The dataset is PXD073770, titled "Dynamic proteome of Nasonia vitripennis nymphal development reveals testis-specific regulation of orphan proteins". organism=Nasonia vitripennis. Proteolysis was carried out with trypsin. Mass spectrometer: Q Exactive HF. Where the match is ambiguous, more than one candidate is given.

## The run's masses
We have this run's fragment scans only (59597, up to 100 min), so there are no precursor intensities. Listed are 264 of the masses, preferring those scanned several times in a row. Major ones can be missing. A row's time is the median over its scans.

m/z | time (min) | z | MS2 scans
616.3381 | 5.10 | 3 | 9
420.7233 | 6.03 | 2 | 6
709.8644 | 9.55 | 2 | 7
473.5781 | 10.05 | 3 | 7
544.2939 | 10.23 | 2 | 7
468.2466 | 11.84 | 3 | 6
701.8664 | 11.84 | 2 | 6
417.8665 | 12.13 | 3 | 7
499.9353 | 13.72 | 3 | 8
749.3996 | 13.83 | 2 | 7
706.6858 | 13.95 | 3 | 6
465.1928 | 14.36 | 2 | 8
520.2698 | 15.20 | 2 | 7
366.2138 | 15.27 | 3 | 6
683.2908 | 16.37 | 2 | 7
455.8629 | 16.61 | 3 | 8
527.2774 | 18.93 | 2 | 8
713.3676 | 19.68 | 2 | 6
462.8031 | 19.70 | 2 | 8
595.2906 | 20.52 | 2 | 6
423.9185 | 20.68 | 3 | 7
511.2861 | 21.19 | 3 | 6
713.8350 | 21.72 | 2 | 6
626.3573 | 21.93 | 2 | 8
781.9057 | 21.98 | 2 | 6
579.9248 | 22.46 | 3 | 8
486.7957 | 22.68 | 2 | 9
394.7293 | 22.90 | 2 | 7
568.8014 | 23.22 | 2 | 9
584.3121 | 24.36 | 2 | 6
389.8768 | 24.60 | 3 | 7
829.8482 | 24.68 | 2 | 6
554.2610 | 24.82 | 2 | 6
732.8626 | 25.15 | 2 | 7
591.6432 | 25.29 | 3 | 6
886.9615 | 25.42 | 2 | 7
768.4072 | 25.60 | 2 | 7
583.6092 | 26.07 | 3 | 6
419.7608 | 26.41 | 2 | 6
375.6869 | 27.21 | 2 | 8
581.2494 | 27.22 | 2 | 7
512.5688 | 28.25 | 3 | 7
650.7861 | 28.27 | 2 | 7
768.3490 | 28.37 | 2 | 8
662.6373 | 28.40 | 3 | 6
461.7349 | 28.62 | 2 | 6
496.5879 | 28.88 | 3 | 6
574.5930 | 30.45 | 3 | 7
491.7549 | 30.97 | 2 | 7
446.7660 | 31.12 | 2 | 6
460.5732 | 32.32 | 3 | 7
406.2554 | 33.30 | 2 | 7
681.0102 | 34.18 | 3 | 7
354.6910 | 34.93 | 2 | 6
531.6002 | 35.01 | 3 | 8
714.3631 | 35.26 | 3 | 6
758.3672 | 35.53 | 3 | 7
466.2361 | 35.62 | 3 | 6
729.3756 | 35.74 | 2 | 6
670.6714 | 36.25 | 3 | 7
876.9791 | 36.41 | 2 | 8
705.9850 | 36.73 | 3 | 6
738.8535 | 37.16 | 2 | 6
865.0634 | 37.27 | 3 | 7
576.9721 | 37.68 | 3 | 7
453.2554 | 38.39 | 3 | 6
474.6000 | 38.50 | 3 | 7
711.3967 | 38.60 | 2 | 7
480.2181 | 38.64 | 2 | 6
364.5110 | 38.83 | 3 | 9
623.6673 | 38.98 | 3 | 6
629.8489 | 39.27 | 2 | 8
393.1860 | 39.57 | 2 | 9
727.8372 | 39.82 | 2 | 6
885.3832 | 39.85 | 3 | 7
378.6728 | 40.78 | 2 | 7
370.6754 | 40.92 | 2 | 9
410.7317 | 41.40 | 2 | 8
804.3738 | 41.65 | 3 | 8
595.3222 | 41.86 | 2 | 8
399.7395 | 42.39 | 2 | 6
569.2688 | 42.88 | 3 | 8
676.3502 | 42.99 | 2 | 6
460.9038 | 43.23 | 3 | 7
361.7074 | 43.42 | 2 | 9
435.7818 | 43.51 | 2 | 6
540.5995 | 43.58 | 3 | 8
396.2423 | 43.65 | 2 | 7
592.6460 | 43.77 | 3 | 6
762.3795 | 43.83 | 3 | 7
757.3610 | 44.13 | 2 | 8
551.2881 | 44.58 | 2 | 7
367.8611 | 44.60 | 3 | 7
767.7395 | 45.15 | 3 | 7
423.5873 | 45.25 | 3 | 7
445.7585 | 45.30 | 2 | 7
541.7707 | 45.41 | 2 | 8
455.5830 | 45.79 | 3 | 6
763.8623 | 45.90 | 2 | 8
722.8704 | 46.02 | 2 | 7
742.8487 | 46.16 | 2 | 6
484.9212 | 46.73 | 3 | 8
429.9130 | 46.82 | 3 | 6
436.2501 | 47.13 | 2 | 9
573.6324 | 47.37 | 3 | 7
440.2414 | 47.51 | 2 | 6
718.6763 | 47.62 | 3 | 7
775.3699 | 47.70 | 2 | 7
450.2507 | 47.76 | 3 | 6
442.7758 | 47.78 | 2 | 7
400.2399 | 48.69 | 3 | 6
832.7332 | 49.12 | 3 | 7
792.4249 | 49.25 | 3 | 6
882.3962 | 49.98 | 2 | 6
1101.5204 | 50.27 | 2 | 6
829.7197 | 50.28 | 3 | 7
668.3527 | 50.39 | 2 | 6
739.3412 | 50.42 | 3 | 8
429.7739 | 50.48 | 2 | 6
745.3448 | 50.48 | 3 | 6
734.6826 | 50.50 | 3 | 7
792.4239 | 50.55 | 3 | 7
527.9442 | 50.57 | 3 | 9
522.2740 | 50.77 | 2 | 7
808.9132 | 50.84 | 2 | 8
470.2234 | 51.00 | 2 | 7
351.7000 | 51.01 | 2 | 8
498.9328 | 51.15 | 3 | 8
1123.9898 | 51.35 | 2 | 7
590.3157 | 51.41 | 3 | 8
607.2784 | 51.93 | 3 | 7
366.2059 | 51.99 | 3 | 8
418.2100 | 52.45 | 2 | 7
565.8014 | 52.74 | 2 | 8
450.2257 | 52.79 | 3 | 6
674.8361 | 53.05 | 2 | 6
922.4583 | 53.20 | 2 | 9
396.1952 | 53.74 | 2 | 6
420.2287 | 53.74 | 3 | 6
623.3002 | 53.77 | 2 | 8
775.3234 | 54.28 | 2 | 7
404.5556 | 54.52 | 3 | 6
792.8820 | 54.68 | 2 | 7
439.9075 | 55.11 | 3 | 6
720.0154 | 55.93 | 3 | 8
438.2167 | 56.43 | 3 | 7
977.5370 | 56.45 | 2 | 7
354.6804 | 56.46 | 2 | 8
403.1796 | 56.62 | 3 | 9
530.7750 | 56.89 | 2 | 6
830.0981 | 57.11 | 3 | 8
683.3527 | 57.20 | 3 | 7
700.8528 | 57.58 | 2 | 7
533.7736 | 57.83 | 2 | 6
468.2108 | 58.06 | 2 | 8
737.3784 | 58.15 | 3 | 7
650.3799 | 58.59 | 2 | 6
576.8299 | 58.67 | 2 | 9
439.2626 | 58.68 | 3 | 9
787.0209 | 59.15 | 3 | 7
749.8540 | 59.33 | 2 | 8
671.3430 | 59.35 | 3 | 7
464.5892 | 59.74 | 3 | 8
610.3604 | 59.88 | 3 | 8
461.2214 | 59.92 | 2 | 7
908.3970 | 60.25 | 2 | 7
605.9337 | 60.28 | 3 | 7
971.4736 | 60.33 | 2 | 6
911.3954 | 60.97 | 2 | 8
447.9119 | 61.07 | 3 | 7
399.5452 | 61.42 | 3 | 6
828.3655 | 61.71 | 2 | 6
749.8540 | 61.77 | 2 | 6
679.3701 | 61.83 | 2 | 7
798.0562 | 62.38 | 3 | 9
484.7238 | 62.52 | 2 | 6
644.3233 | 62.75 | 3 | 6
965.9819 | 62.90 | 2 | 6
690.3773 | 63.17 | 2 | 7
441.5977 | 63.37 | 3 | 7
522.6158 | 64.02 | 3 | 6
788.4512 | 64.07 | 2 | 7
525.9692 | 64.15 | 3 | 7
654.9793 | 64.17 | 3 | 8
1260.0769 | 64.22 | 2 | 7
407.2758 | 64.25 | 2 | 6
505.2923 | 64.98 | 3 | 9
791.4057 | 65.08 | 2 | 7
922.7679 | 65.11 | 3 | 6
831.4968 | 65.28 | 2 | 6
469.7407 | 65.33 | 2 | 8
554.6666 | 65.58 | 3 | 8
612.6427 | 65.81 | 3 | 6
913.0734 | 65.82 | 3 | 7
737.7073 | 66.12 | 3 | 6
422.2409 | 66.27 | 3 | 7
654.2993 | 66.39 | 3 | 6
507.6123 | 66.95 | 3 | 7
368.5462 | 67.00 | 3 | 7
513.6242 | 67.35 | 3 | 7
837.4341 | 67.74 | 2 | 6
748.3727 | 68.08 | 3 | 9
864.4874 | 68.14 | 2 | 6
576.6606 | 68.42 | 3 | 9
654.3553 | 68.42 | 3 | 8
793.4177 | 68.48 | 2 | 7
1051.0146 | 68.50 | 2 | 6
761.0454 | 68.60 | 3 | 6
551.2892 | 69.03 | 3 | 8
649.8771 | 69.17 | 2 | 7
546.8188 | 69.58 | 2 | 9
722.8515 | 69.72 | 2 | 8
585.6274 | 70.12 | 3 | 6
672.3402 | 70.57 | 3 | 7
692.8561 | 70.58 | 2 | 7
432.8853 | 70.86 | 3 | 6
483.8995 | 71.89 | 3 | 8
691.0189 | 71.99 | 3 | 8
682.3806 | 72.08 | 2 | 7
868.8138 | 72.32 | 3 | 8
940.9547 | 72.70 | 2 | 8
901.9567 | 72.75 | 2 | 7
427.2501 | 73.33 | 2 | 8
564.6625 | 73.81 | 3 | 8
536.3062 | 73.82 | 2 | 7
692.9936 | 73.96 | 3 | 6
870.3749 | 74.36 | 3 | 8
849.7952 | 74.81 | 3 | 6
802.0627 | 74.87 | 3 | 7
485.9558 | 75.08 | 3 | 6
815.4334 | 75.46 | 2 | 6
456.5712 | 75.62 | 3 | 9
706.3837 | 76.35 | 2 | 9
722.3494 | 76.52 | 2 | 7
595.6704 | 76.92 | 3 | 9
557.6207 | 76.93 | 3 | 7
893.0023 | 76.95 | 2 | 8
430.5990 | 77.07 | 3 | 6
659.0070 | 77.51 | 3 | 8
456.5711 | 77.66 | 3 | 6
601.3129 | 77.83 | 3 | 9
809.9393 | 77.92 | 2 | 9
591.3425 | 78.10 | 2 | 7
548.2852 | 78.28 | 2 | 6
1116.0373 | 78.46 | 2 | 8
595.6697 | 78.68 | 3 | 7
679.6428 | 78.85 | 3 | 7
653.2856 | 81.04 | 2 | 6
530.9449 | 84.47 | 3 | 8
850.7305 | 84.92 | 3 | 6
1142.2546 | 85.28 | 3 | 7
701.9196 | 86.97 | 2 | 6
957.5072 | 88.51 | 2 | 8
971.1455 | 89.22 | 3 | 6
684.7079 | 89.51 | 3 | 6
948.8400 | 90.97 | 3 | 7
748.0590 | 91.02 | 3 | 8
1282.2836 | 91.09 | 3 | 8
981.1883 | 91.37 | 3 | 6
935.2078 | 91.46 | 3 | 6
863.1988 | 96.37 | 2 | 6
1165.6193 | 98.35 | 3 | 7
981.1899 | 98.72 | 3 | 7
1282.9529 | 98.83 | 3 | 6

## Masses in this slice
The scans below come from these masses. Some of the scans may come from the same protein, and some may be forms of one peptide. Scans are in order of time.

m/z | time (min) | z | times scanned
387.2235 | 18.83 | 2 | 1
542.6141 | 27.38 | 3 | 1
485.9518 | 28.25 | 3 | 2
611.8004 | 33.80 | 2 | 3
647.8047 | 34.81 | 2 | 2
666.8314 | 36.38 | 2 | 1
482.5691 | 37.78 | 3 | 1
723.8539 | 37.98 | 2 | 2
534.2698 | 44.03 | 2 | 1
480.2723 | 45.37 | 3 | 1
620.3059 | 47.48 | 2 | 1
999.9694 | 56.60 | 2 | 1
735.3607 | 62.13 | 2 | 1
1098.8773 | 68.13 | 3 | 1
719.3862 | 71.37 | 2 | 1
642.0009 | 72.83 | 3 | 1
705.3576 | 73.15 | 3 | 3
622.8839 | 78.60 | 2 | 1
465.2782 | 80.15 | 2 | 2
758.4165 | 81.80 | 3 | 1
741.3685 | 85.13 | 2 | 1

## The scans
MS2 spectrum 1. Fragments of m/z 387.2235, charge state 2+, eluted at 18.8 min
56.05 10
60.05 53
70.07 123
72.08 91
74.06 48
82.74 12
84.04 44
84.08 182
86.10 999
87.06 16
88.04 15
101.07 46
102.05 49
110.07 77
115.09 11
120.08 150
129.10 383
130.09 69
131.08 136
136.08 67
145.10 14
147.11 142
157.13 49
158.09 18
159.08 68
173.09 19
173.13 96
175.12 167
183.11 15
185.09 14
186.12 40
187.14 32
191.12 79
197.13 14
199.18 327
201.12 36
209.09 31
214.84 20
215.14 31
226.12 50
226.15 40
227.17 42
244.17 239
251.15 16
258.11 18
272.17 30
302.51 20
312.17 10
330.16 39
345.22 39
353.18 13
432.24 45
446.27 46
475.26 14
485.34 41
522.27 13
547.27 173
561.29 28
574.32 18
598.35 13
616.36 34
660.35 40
First choice: LIDSTPK
Probability: 0.95
Fragment assignments: 86.10 (immonium L/I), 129.10 (y1-H2O), 199.18 (a2), 244.17 (y2), 84.08 (immonium K-NH3), 547.27 (y5), 147.11 (y1), 70.07 (immonium P), 130.09 (y1-NH3), 60.05 (immonium S), 74.06 (immonium T), 432.24 (y4), 227.17 (b2), 226.15 (y2-H2O), 660.35 (y6), 345.22 (y3), 88.04 (immonium D)

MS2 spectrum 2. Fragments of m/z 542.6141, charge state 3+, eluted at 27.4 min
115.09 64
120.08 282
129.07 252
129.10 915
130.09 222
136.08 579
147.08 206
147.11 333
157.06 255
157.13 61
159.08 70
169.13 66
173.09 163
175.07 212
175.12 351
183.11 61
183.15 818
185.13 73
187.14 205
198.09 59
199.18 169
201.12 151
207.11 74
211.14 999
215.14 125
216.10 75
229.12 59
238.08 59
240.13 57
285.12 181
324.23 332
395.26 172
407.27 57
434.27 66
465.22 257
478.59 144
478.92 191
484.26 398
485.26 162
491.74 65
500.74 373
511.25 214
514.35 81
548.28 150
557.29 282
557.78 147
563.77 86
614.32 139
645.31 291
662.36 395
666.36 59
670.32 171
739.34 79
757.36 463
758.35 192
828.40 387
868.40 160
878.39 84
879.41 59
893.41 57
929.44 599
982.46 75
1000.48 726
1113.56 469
First choice: SSQPIIATASADHTAR
Probability: 0.99
Fragment assignments: 211.14 (internal PI), 183.15 (internal PI-CO), 1000.48 (y10), 929.44 (y9), 1113.56 (y11), 757.36 (y7), 484.26 (y4), 662.36 (y13^2), 828.40 (y8), 500.74 (y10^2), 175.12 (y1), 324.23 (internal PII), 557.29 (y11^2), 465.22 (y9^2), 157.06 (b2-H2O), 175.07 (b2), 147.08 (a2), 285.12 (b3-H2O), 395.26 (internal PIIA), 670.32 (y6), 173.09 (internal AT), 548.28 (y11-H2O^2), 739.34 (y7-H2O), 216.10 (internal SQ), 982.46 (y10-H2O), 185.13 (internal IA), 159.08 (internal AS), 491.74 (y10-H2O^2), 157.13 (internal IA-CO), 198.09 (internal SQ-H2O)

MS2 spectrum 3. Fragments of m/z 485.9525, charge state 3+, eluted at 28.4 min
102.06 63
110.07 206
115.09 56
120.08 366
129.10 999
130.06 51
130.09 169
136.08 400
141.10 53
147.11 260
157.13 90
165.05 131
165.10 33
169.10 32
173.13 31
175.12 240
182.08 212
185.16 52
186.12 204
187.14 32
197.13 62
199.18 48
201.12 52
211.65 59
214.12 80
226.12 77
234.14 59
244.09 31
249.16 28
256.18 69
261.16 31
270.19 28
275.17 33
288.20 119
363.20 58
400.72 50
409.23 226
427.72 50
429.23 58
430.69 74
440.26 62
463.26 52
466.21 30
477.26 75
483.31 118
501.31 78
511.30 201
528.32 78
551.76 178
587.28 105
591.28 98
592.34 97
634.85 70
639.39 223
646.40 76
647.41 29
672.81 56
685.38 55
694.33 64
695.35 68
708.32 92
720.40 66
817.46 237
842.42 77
First choice: RVPSAKPQGLFGAK
Probability: 0.99
Fragment assignments: 129.10 (y1-H2O), 120.08 (b2-NH3^2), 147.11 (y1), 817.46 (y8), 409.23 (y8^2), 639.39 (b6), 511.30 (b5), 130.09 (y1-NH3), 483.31 (a5), 592.34 (y6), 256.18 (b2), 720.40 (y7), 440.26 (b4), 201.12 (y2-NH3), 400.72 (y8-NH3^2), 275.17 (y3)

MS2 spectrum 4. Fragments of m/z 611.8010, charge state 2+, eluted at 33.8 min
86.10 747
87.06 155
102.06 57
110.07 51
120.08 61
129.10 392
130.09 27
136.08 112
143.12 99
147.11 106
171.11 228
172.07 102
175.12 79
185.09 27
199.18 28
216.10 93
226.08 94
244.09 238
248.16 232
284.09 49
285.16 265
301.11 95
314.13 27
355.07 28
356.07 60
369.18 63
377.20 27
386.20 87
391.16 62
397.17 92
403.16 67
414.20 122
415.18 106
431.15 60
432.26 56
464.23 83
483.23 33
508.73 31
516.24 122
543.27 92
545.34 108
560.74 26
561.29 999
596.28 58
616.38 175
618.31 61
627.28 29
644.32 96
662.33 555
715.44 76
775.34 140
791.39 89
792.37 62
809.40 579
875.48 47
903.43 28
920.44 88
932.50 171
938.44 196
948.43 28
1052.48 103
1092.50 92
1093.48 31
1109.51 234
First choice: LGNEFTPSETK
Probability: 0.99
Fragment assignments: 561.29 (y5), 86.10 (immonium L/I), 809.40 (y7), 662.33 (y6), 129.10 (y1-H2O), 285.16 (b3), 244.09 (internal NE), 1109.51 (y10), 248.16 (y2), 171.11 (b2), 938.44 (y8), 87.06 (immonium N), 414.20 (b4), 415.18 (internal TPSE), 147.11 (y1), 1052.48 (y9), 172.07 (internal GN), 143.12 (a2), 301.11 (internal GNE), 226.08 (internal NE-H2O), 216.10 (internal NE-CO), 543.27 (y5-H2O), 397.17 (b4-NH3), 791.39 (y7-H2O), 920.44 (y8-H2O), 386.20 (a4), 464.23 (y4), 391.16 (internal NEF), 792.37 (y7-NH3), 120.08 (immonium F), 102.06 (immonium E), 185.09 (internal PS), 314.13 (internal PSE), 130.09 (y1-NH3), 377.20 (y3)

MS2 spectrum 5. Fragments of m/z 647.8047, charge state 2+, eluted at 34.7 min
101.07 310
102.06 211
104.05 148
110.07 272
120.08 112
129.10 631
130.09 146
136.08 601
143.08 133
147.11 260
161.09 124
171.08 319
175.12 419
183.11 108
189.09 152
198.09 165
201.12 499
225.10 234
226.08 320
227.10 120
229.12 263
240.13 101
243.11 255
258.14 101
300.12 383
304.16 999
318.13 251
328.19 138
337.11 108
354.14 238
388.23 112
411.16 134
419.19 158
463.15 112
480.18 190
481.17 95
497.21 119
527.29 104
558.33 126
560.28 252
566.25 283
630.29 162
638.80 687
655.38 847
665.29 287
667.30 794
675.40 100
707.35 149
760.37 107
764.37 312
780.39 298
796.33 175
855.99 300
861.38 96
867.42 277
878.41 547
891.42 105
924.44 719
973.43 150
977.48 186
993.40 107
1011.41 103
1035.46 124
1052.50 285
First choice: QNQGSITFDER
Probability: 0.99
Fragment assignments: 304.16 (y2), 667.30 (y5), 924.44 (y8), 638.80 (precursor-H2O^2), 201.12 (internal SI), 175.12 (y1), 226.08 (b2-NH3), 101.07 (a1), 780.39 (y6), 1052.50 (y9), 566.25 (y4), 867.42 (y7), 243.11 (b2), 354.14 (b3-NH3), 225.10 (b2-H2O), 102.06 (immonium E), 419.19 (y3), 973.43 (b9-H2O), 411.16 (b4-NH3), 1035.46 (y9-NH3), 497.21 (b5-H2O), 120.08 (immonium F), 183.11 (internal SI-H2O), 258.14 (internal GSI), 240.13 (internal GSI-H2O)

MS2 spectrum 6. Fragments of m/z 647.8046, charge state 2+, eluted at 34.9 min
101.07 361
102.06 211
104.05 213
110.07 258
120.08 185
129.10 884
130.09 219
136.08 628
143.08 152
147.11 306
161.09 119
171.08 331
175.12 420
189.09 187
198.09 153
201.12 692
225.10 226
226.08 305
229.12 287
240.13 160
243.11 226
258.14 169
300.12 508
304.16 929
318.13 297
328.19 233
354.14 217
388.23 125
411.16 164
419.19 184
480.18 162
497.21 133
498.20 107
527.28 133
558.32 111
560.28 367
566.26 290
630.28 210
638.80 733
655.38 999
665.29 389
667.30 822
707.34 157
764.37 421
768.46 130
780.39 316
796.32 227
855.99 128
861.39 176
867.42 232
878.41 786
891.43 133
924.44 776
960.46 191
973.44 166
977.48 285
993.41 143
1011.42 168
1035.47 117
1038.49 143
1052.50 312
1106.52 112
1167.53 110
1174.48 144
The same precursor as scan 5 and at about the same time. Recurring here: scan 5's y2, y3, y4, y5, y6, y7, y8 and y9.
First choice: QNQGSITFDER
Probability: 0.99
Fragment assignments: 304.16 (y2), 667.30 (y5), 924.44 (y8), 638.80 (precursor-H2O^2), 175.12 (y1), 101.07 (a1), 780.39 (y6), 1052.50 (y9), 226.08 (b2-NH3), 566.26 (y4), 867.42 (y7), 243.11 (b2), 225.10 (b2-H2O), 354.14 (b3-NH3), 102.06 (immonium E), 120.08 (immonium F), 419.19 (y3), 258.14 (internal GSI), 411.16 (b4-NH3), 240.13 (internal GSI-H2O), 497.21 (b5-H2O), 1035.47 (y9-NH3), 498.20 (b5-NH3)

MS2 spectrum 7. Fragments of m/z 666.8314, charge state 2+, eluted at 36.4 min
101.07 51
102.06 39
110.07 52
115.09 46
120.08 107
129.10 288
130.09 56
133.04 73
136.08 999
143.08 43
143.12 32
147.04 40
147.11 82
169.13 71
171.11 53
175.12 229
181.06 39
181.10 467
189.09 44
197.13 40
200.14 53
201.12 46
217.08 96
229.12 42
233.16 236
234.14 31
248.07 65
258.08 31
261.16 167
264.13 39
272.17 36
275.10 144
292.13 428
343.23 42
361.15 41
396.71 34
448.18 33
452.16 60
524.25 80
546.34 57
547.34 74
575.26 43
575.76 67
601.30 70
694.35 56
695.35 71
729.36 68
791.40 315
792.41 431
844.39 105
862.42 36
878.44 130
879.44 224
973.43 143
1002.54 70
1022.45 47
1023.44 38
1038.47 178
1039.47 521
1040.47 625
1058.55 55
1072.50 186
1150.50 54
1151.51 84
First choice: FIVEDQGNASPR
Probability: 0.99
Fragment assignments: 233.16 (a2), 175.12 (y1), 1072.50 (y10), 261.16 (b2), 973.43 (y9), 120.08 (immonium F), 844.39 (y8), 601.30 (y6), 729.36 (y7), 101.07 (immonium Q), 102.06 (immonium E), 272.17 (y2)

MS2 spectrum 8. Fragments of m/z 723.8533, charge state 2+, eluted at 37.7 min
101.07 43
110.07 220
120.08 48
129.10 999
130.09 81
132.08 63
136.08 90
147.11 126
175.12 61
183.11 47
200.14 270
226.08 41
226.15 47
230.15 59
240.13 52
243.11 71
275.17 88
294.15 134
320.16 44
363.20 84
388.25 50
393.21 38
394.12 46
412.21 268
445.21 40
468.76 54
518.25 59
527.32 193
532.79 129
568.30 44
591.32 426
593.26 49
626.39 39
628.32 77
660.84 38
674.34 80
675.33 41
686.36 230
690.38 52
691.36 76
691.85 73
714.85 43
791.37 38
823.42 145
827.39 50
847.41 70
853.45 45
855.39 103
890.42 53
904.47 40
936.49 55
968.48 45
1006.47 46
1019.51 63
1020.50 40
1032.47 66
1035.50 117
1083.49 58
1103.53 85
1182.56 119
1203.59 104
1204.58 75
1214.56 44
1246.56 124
First choice: AKYDDYVPTVM[+15.9949]K isolated at M+1
Probability: 0.99
Fragment assignments: 129.10 (y1-H2O), 591.32 (y5), 200.14 (b2), 527.32 (y5-CH4SO), 294.15 (y2), 147.11 (y1), 1246.56 (y10), 1182.56 (y10-CH4SO), 855.39 (b7), 136.08 (immonium Y), 363.20 (b3), 130.09 (y1-NH3), 230.15 (y2-CH4SO), 1083.49 (y9), 690.38 (y6), 827.39 (a7), 593.26 (b5), 183.11 (b2-NH3), 394.12 (internal YDD), 968.48 (y8), 853.45 (y7), 445.21 (internal PTVM[+15.9949]), 904.47 (y8-CH4SO), 626.39 (y6-CH4SO), 393.21 (y3)

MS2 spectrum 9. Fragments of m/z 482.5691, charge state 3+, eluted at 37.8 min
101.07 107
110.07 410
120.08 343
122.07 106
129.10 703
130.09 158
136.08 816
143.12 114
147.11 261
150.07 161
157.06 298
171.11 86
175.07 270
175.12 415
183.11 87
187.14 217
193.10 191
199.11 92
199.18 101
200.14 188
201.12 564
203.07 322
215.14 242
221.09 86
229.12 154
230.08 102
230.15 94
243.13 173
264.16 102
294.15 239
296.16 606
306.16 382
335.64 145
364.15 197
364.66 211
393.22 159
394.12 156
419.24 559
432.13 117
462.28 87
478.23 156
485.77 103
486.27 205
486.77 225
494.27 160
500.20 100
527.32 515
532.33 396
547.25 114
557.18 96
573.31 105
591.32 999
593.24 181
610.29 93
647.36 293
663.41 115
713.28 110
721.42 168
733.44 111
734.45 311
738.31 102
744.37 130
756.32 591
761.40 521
First choice: AKYDDYVPTVM[+15.9949]K
Probability: 0.99
Fragment assignments: 591.32 (y5), 136.08 (immonium Y), 129.10 (y1-H2O), 296.16 (y5^2), 756.32 (b6), 527.32 (y5-CH4SO), 147.11 (y1), 294.15 (y2), 200.14 (b2), 494.27 (y4), 393.22 (y3), 130.09 (y1-NH3), 394.12 (internal YDD), 478.23 (b4), 573.31 (y5-H2O), 738.31 (b6-H2O), 264.16 (y5-CH4SO^2), 230.15 (y2-CH4SO), 183.11 (b2-NH3)

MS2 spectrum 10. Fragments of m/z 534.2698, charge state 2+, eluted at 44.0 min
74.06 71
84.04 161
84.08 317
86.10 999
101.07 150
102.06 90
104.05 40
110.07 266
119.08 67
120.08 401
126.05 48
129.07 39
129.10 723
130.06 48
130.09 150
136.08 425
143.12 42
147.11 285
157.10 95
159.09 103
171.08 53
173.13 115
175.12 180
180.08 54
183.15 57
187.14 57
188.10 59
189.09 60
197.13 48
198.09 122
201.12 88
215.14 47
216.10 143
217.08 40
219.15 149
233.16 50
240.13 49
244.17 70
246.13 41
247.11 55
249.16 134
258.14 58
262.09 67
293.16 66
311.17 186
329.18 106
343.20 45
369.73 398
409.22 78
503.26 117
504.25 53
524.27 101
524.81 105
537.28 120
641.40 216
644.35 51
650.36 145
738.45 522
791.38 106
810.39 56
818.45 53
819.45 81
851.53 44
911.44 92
First choice: GVTC[+57.0215]LQFSR
Probability: 0.99
Fragment assignments: 86.10 (immonium L/I), 129.10 (a2), 120.08 (immonium F), 175.12 (y1), 84.04 (immonium Q-NH3), 101.07 (immonium Q), 650.36 (y5), 537.28 (y4), 157.10 (b2), 911.44 (y7), 409.22 (y3), 74.06 (immonium T), 258.14 (b3), 810.39 (y6), 240.13 (b3-H2O)
Likely also present: QSLPPGLQVK [z=2] - 147.11 (y1), 216.10 (b2), 329.18 (b3), 641.40 (y6), 738.45 (y7), 851.53 (y8)

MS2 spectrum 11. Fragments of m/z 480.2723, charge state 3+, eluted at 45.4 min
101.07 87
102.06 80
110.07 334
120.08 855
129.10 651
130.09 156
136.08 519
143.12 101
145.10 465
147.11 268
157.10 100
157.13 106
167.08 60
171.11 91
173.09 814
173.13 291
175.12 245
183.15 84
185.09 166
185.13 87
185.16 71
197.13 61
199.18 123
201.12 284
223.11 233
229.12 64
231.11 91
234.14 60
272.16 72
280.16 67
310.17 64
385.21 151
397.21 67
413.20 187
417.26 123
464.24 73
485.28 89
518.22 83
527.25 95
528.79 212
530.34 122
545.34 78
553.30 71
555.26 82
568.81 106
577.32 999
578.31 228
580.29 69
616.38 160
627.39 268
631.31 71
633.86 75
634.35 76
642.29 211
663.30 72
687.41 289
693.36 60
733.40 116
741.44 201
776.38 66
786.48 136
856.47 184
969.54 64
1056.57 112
First choice: TAIPSLDNPINKR
Probability: 0.99
Fragment assignments: 577.32 (y10^2), 173.09 (b2), 145.10 (a2), 627.39 (y5), 175.12 (y1), 528.79 (y9^2), 741.44 (y6), 413.20 (internal PSLD), 856.47 (y7), 385.21 (y10^3), 417.26 (y3), 530.34 (y4), 1056.57 (y9), 568.81 (y10-NH3^2), 527.25 (internal PSLDN), 485.28 (y8^2), 633.86 (y11^2), 969.54 (y8)

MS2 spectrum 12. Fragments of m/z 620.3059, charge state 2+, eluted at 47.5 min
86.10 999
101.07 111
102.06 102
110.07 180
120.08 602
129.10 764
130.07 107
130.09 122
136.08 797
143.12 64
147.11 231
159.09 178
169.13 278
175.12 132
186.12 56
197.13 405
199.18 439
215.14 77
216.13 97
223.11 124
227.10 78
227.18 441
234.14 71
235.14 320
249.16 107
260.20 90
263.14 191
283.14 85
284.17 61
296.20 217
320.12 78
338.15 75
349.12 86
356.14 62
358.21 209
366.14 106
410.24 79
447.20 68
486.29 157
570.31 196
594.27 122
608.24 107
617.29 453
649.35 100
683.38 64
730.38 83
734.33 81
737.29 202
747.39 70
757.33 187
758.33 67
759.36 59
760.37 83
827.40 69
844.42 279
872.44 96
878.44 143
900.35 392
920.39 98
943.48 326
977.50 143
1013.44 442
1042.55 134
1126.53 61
First choice: ILLYEEC[+57.0215]GSR
Probability: 0.99
Fragment assignments: 86.10 (immonium L/I), 136.08 (immonium Y), 1013.44 (y8), 227.18 (b2), 199.18 (a2), 900.35 (y7), 737.29 (y6), 175.12 (y1), 608.24 (y5), 102.06 (immonium E), 1126.53 (y9)

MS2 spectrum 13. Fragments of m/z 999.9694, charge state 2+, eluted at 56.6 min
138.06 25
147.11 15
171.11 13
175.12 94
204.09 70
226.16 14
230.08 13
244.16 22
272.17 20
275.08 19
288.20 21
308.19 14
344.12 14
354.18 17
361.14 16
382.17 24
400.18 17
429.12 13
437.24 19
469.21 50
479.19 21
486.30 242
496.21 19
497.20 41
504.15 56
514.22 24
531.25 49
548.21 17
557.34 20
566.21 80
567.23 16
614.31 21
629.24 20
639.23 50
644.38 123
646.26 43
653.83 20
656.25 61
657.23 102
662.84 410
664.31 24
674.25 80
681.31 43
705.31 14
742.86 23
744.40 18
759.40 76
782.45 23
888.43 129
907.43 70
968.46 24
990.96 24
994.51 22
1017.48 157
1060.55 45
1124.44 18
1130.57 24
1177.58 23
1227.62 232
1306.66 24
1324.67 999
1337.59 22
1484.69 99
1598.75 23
First choice: GIGGDNC[+57.0215]PPLEEDSAPTLR isolated at M+1
Probability: 0.99
Fragment assignments: 1324.67 (y12), 662.84 (y12^2), 486.30 (y4), 1227.62 (y11), 1017.48 (y9), 888.43 (y8), 644.38 (y6), 657.23 (b7-NH3), 1484.69 (y13), 175.12 (y1), 674.25 (b7), 759.40 (y7), 656.25 (b7-H2O), 681.31 (internal PPLEED), 646.26 (a7), 497.20 (b6-NH3), 1306.66 (y12-H2O), 382.17 (b5-H2O), 1130.57 (y10), 514.22 (b6), 990.96 (precursor-NH3^2), 742.86 (y13^2), 1598.75 (y14), 614.31 (y11^2), 288.20 (y2), 557.34 (y5), 653.83 (y12-H2O^2), 275.08 (internal NC[+57.0215]), 437.24 (internal PPLE), 496.21 (b6-H2O), 400.18 (b5), 308.19 (internal PPL), 344.12 (internal GGDN), 171.11 (b2), 230.08 (internal DN)

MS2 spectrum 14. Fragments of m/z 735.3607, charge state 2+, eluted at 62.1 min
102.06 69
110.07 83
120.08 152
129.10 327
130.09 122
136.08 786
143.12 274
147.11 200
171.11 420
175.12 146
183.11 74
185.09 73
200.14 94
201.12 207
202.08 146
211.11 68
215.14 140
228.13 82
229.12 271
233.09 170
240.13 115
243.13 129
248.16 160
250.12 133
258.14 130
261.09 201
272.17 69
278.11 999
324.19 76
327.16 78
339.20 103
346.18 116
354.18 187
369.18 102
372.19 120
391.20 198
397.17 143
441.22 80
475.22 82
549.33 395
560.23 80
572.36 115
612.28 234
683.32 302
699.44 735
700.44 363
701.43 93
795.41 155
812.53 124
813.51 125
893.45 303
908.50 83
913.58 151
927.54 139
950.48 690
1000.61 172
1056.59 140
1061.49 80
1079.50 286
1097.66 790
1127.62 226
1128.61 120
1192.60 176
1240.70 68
First choice: YNLEGPIAGNYMK
Probability: 0.99
Fragment assignments: 278.11 (b2), 136.08 (immonium Y), 950.48 (y9), 129.10 (y1-H2O), 893.45 (y8), 683.32 (y6), 612.28 (y5), 261.09 (b2-NH3), 147.11 (y1), 391.20 (b3), 1192.60 (y11), 250.12 (a2), 130.09 (y1-NH3), 339.20 (internal GPIA), 441.22 (y3), 560.23 (b5-NH3), 102.06 (immonium E)
Likely also present: VASNPSTLPQLLTK [z=2] - 171.11 (b2), 248.16 (y2), 258.14 (b3), 372.19 (b4), 699.44 (y6), 913.58 (y8), 1000.61 (y9), 1097.66 (y10)

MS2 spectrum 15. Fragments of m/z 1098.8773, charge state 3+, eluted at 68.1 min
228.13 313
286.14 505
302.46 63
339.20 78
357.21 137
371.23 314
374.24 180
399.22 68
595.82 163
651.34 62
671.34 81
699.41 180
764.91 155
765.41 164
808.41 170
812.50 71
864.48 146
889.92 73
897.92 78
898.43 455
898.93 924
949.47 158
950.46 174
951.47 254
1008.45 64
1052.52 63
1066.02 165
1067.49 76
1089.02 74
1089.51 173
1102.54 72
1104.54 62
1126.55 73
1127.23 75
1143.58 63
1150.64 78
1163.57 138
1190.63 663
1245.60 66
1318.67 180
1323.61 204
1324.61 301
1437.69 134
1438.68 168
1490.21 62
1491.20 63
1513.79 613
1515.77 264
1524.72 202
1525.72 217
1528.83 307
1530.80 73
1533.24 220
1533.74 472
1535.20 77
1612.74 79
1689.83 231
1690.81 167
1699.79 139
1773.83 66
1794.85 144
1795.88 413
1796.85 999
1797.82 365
First choice: VQSSTDTELQSQQSGSTPLQPTALHYVSFR isolated at M+2
Probability: 0.55
Fragment assignments: 1190.63 (y10), 286.14 (internal STP), 1533.74 (y28^2 M+1), 228.13 (b2), 1528.83 (y13), 1533.24 (y28^2), 1524.72 (y28-NH3^2), 1318.67 (y11), 1089.51 (b10), 808.41 (y6), 765.41 (y13^2 M+1), 595.82 (y10^2), 764.91 (y13^2), 1437.69 (y26-NH3^2), 671.34 (y5), 339.20 (internal PLQ), 1102.54 (y20^2), 399.22 (internal STPL), 651.34 (y11-NH3^2)

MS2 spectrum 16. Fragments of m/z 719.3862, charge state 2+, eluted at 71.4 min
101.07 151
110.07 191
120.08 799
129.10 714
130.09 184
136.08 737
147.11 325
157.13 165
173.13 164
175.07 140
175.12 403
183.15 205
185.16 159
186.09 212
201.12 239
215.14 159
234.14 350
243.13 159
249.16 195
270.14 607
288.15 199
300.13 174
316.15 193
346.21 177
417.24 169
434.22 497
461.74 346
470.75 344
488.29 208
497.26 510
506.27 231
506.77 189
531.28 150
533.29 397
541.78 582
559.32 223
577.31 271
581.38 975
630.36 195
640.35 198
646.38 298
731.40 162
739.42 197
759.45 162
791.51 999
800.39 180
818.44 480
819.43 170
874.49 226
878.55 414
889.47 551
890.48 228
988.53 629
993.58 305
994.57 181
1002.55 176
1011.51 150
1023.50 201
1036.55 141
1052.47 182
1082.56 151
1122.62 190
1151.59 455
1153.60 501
First choice: SDIEDSPIPPVLR
Probability: 0.98
Fragment assignments: 791.51 (y7), 581.38 (y5), 878.55 (y8), 175.12 (y1), 993.58 (y9), 488.29 (y9-H2O^2), 288.15 (a3), 316.15 (b3), 1122.62 (y10), 175.07 (a2)
Likely also present: SSLYNDLLVAESK [z=2] - 147.11 (y1), 234.14 (y2), 434.22 (y4), 533.29 (y5), 646.38 (y6), 874.49 (y8), 988.53 (y9), 1151.59 (y10)

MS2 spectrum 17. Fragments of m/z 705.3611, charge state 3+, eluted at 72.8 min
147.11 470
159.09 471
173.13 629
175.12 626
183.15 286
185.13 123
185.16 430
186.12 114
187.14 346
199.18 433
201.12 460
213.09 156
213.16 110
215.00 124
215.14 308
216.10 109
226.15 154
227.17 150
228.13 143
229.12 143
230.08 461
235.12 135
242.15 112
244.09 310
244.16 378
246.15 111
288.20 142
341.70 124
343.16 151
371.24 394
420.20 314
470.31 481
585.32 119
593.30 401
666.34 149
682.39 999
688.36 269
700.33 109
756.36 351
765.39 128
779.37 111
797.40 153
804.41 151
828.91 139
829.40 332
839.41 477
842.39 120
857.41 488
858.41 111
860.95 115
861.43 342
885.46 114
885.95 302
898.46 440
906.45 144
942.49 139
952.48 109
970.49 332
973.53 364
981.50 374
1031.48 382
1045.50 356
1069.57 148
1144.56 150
First choice: HEGGVLYTLVM[+15.9949]TDPDVPVR
Probability: 0.99
Fragment assignments: 682.39 (y6), 175.12 (y1), 857.41 (b8), 470.31 (y4), 839.41 (b8-H2O), 898.46 (y8), 593.30 (b6), 371.24 (y3), 981.50 (y9-CH4SO), 1045.50 (y9), 756.36 (b7), 970.49 (b9), 420.20 (b8-H2O^2), 244.09 (internal EGG), 797.40 (y7), 343.16 (internal EGGV), 1144.56 (y10), 1069.57 (b10), 341.70 (y6^2), 186.12 (y3^2), 952.48 (b9-H2O)

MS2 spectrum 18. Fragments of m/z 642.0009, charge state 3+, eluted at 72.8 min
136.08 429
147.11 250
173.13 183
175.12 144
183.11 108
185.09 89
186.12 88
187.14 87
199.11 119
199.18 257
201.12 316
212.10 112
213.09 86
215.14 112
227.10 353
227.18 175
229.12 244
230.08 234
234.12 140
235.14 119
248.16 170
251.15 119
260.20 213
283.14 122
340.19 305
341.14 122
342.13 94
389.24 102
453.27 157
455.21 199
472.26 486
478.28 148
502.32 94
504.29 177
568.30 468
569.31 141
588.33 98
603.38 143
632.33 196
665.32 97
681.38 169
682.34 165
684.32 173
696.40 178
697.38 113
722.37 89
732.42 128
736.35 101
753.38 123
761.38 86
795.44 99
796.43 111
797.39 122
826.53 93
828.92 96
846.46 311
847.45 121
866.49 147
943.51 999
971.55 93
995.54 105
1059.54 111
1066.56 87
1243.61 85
First choice: IDPELIDNAPNETIEIK
Probability: 0.99
Fragment assignments: 943.51 (y8), 472.26 (y8^2), 568.30 (b5), 201.12 (a2), 846.46 (y7), 340.19 (internal PEL), 147.11 (y1), 229.12 (b2), 260.20 (y2), 455.21 (b4), 684.32 (internal PNETIE), 681.38 (b6), 682.34 (internal PELIDN), 453.27 (internal PELI), 732.42 (y6), 341.14 (internal PNE), 389.24 (y3), 502.32 (y4), 342.13 (internal DPE), 1243.61 (y11)

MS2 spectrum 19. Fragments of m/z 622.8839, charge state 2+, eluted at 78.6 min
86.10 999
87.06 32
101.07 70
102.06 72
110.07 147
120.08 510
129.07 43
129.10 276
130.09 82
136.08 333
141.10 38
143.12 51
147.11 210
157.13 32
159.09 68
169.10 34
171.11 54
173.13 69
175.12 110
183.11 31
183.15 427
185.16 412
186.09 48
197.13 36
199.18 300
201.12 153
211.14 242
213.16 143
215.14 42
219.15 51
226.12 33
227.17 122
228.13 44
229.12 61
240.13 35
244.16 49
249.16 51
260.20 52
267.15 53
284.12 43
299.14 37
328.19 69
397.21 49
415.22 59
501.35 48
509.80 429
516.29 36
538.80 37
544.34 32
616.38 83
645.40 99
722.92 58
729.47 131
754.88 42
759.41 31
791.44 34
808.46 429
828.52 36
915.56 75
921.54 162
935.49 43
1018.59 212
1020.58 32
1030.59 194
First choice: LLPLYTNGLLK
Probability: 0.99
Fragment assignments: 86.10 (immonium L/I), 509.80 (y9^2), 808.46 (y7), 183.15 (internal LP-CO), 136.08 (immonium Y), 199.18 (a2), 129.10 (y1-H2O), 211.14 (internal LP), 1018.59 (y9), 147.11 (y1), 921.54 (y8), 227.17 (b2), 645.40 (y6), 130.09 (y1-NH3), 171.11 (internal GL), 260.20 (y2), 143.12 (internal GL-CO), 791.44 (y7-NH3), 544.34 (y5), 87.06 (immonium N)

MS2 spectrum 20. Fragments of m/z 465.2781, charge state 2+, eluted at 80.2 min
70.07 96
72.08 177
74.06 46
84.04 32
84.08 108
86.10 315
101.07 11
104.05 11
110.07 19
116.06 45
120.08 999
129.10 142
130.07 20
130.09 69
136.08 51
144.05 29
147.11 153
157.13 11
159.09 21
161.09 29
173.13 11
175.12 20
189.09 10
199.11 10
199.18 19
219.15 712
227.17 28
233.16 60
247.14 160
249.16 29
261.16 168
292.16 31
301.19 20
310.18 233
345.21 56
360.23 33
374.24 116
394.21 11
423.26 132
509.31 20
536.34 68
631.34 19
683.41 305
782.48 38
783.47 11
First choice: FVFLLYK
Probability: 0.99
Fragment assignments: 120.08 (immonium F), 219.15 (a2), 86.10 (immonium L/I), 683.41 (y5), 310.18 (y2), 72.08 (immonium V), 261.16 (internal FL), 247.14 (b2), 147.11 (y1), 129.10 (y1-H2O), 423.26 (y3), 374.24 (internal FLL), 84.08 (immonium K-NH3), 130.09 (y1-NH3), 536.34 (y4), 233.16 (internal FL-CO), 136.08 (immonium Y), 782.48 (y6), 360.23 (internal VFL), 292.16 (y2-H2O), 227.17 (internal LL), 199.18 (internal LL-CO), 394.21 (b3)

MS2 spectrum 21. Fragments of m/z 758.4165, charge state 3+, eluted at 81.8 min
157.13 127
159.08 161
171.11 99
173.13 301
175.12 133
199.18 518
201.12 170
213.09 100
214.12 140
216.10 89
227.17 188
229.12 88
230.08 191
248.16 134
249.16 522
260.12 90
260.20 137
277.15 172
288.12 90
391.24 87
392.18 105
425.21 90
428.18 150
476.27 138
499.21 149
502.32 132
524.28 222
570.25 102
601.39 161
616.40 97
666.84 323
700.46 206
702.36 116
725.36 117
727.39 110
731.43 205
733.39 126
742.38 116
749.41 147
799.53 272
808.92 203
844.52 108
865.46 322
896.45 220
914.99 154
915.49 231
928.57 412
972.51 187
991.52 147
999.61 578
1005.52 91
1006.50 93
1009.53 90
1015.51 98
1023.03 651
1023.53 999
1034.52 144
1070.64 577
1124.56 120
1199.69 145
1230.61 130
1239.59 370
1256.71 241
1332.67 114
First choice: LITDVINNINRPVAFDAVMR isolated at M+2
Probability: 0.90
Fragment assignments: 1023.53 (y18^2 M+1), 1023.03 (y18^2), 199.18 (a2), 865.46 (y15^2), 915.49 (y16^2 M+1), 808.92 (y14^2), 227.17 (b2), 972.51 (y17^2), 914.99 (y16^2), 476.27 (y4), 175.12 (y1), 1005.52 (y9)

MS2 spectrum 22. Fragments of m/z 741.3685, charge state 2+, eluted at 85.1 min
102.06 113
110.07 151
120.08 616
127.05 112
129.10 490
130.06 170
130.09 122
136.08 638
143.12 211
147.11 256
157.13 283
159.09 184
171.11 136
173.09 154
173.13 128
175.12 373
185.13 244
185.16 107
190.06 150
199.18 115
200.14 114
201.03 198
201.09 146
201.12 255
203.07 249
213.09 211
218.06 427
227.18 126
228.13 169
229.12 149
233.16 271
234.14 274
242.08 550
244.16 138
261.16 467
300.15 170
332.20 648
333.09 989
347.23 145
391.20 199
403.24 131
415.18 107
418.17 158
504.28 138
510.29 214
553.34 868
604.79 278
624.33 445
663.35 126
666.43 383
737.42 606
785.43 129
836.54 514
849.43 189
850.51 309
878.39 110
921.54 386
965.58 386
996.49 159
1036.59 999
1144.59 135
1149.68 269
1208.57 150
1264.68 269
First choice: GC[+57.0215]DLDAIINYLSK
Probability: 0.99
Fragment assignments: 333.09 (b3), 136.08 (immonium Y), 737.42 (y6), 129.10 (y1-H2O), 624.33 (y5), 218.06 (b2), 921.54 (y8), 850.51 (y7), 234.14 (y2), 1264.68 (y11), 147.11 (y1), 510.29 (y4), 391.20 (internal INY), 300.15 (internal LDA), 190.06 (a2), 347.23 (y3), 504.28 (internal IINY), 130.09 (y1-NH3), 415.18 (internal DLDA)
Likely also present: IFALAEGILPPIAR [z=2] - 175.12 (y1), 261.16 (b2), 332.20 (b3), 553.34 (y5), 666.43 (y6), 836.54 (y8), 965.58 (y9)

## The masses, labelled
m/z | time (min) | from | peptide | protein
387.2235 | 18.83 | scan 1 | LIDSTPK | Protein transport protein Sec24C (A0A7M7QCQ5)
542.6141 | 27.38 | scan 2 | SSQPIIATASADHTAR | WD repeat-containing protein 37 (A0A7M7T7H9)
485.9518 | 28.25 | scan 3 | RVPSAKPQGLFGAK | Active breakpoint cluster region-related protein (A0A7M7G3P5)
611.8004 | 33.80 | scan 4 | LGNEFTPSETK | Uncharacterized protein (A0A7M7G2U8)
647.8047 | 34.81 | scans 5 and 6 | QNQGSITFDER | Uncharacterized protein (A0A7M7G2U8)
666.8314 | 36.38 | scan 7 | FIVEDQGNASPR | Protein transport protein Sec24C (A0A7M7QCQ5)
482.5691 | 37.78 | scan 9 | AKYDDYVPTVM[+15.9949]K | Uncharacterized protein (A0A7M7G2U8)
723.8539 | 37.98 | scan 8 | AKYDDYVPTVM[+15.9949]K isolated at M+1 | Uncharacterized protein (A0A7M7G2U8)
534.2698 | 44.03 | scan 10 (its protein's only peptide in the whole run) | GVTC[+57.0215]LQFSR | WD40 repeat-containing protein SMU1 (A0A7M7G2J5) (rests on one peptide)
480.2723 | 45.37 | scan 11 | TAIPSLDNPINKR | Protein transport protein Sec24C (A0A7M7QCQ5)
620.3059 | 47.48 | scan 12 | ILLYEEC[+57.0215]GSR | Active breakpoint cluster region-related protein (A0A7M7G3P5)
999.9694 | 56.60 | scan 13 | GIGGDNC[+57.0215]PPLEEDSAPTLR isolated at M+1 | WD repeat-containing protein 37 (A0A7M7T7H9)
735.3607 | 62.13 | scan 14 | YNLEGPIAGNYMK | Uncharacterized protein (A0A7M7G2U8)
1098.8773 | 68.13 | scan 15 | VQSSTDTELQSQQSGSTPLQPTALHYVSFR isolated at M+2 (uncertain) | WD repeat-containing protein 37 (A0A7M7T7H9), if the peptide is right
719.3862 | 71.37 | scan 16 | SDIEDSPIPPVLR | WD repeat-containing protein 37 (A0A7M7T7H9)
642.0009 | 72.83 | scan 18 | IDPELIDNAPNETIEIK | Uncharacterized protein (A0A7M7G2U8)
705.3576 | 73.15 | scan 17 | HEGGVLYTLVM[+15.9949]TDPDVPVR | Uncharacterized protein (A0A7M7G2U8)
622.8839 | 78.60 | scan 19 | LLPLYTNGLLK | Protein transport protein Sec24C (A0A7M7QCQ5)
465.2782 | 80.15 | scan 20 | FVFLLYK | Uncharacterized protein (A0A7M7G2U8)
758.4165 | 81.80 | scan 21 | LITDVINNINRPVAFDAVMR isolated at M+2 | Protein transport protein Sec24C (A0A7M7QCQ5)
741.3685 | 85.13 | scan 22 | GC[+57.0215]DLDAIINYLSK | Protein transport protein Sec24C (A0A7M7QCQ5)

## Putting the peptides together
- Scans 1, 7, 11, 19, 21 and 22: 6 peptides of Protein transport protein Sec24C (100122031, A0A7M7QCQ5). These scans cover residues 488-499, 862-881, 968-980, 986-992, 1030-1040 and 1146-1158 of its 1221 residues.
- Scans 2, 13 and 16: 3 peptides of WD repeat-containing protein 37 (A0A7M7T7H9). These scans cover residues 55-67, 187-202 and 271-289 of its 508 residues. Scan 15 may belong here too.
- Scans 3 and 12: 2 peptides of Active breakpoint cluster region-related protein (A0A7M7G3P5). These scans cover residues 808-817 and 864-877 of its 1079 residues.
- Scans 4, 5, 6, 8, 9, 14, 17, 18 and 20: 7 peptides of Uncharacterized protein (100117546, A0A7M7G2U8). These scans cover residues 29-45, 53-63, 72-90, 132-149 and 170-194 of its 199 residues.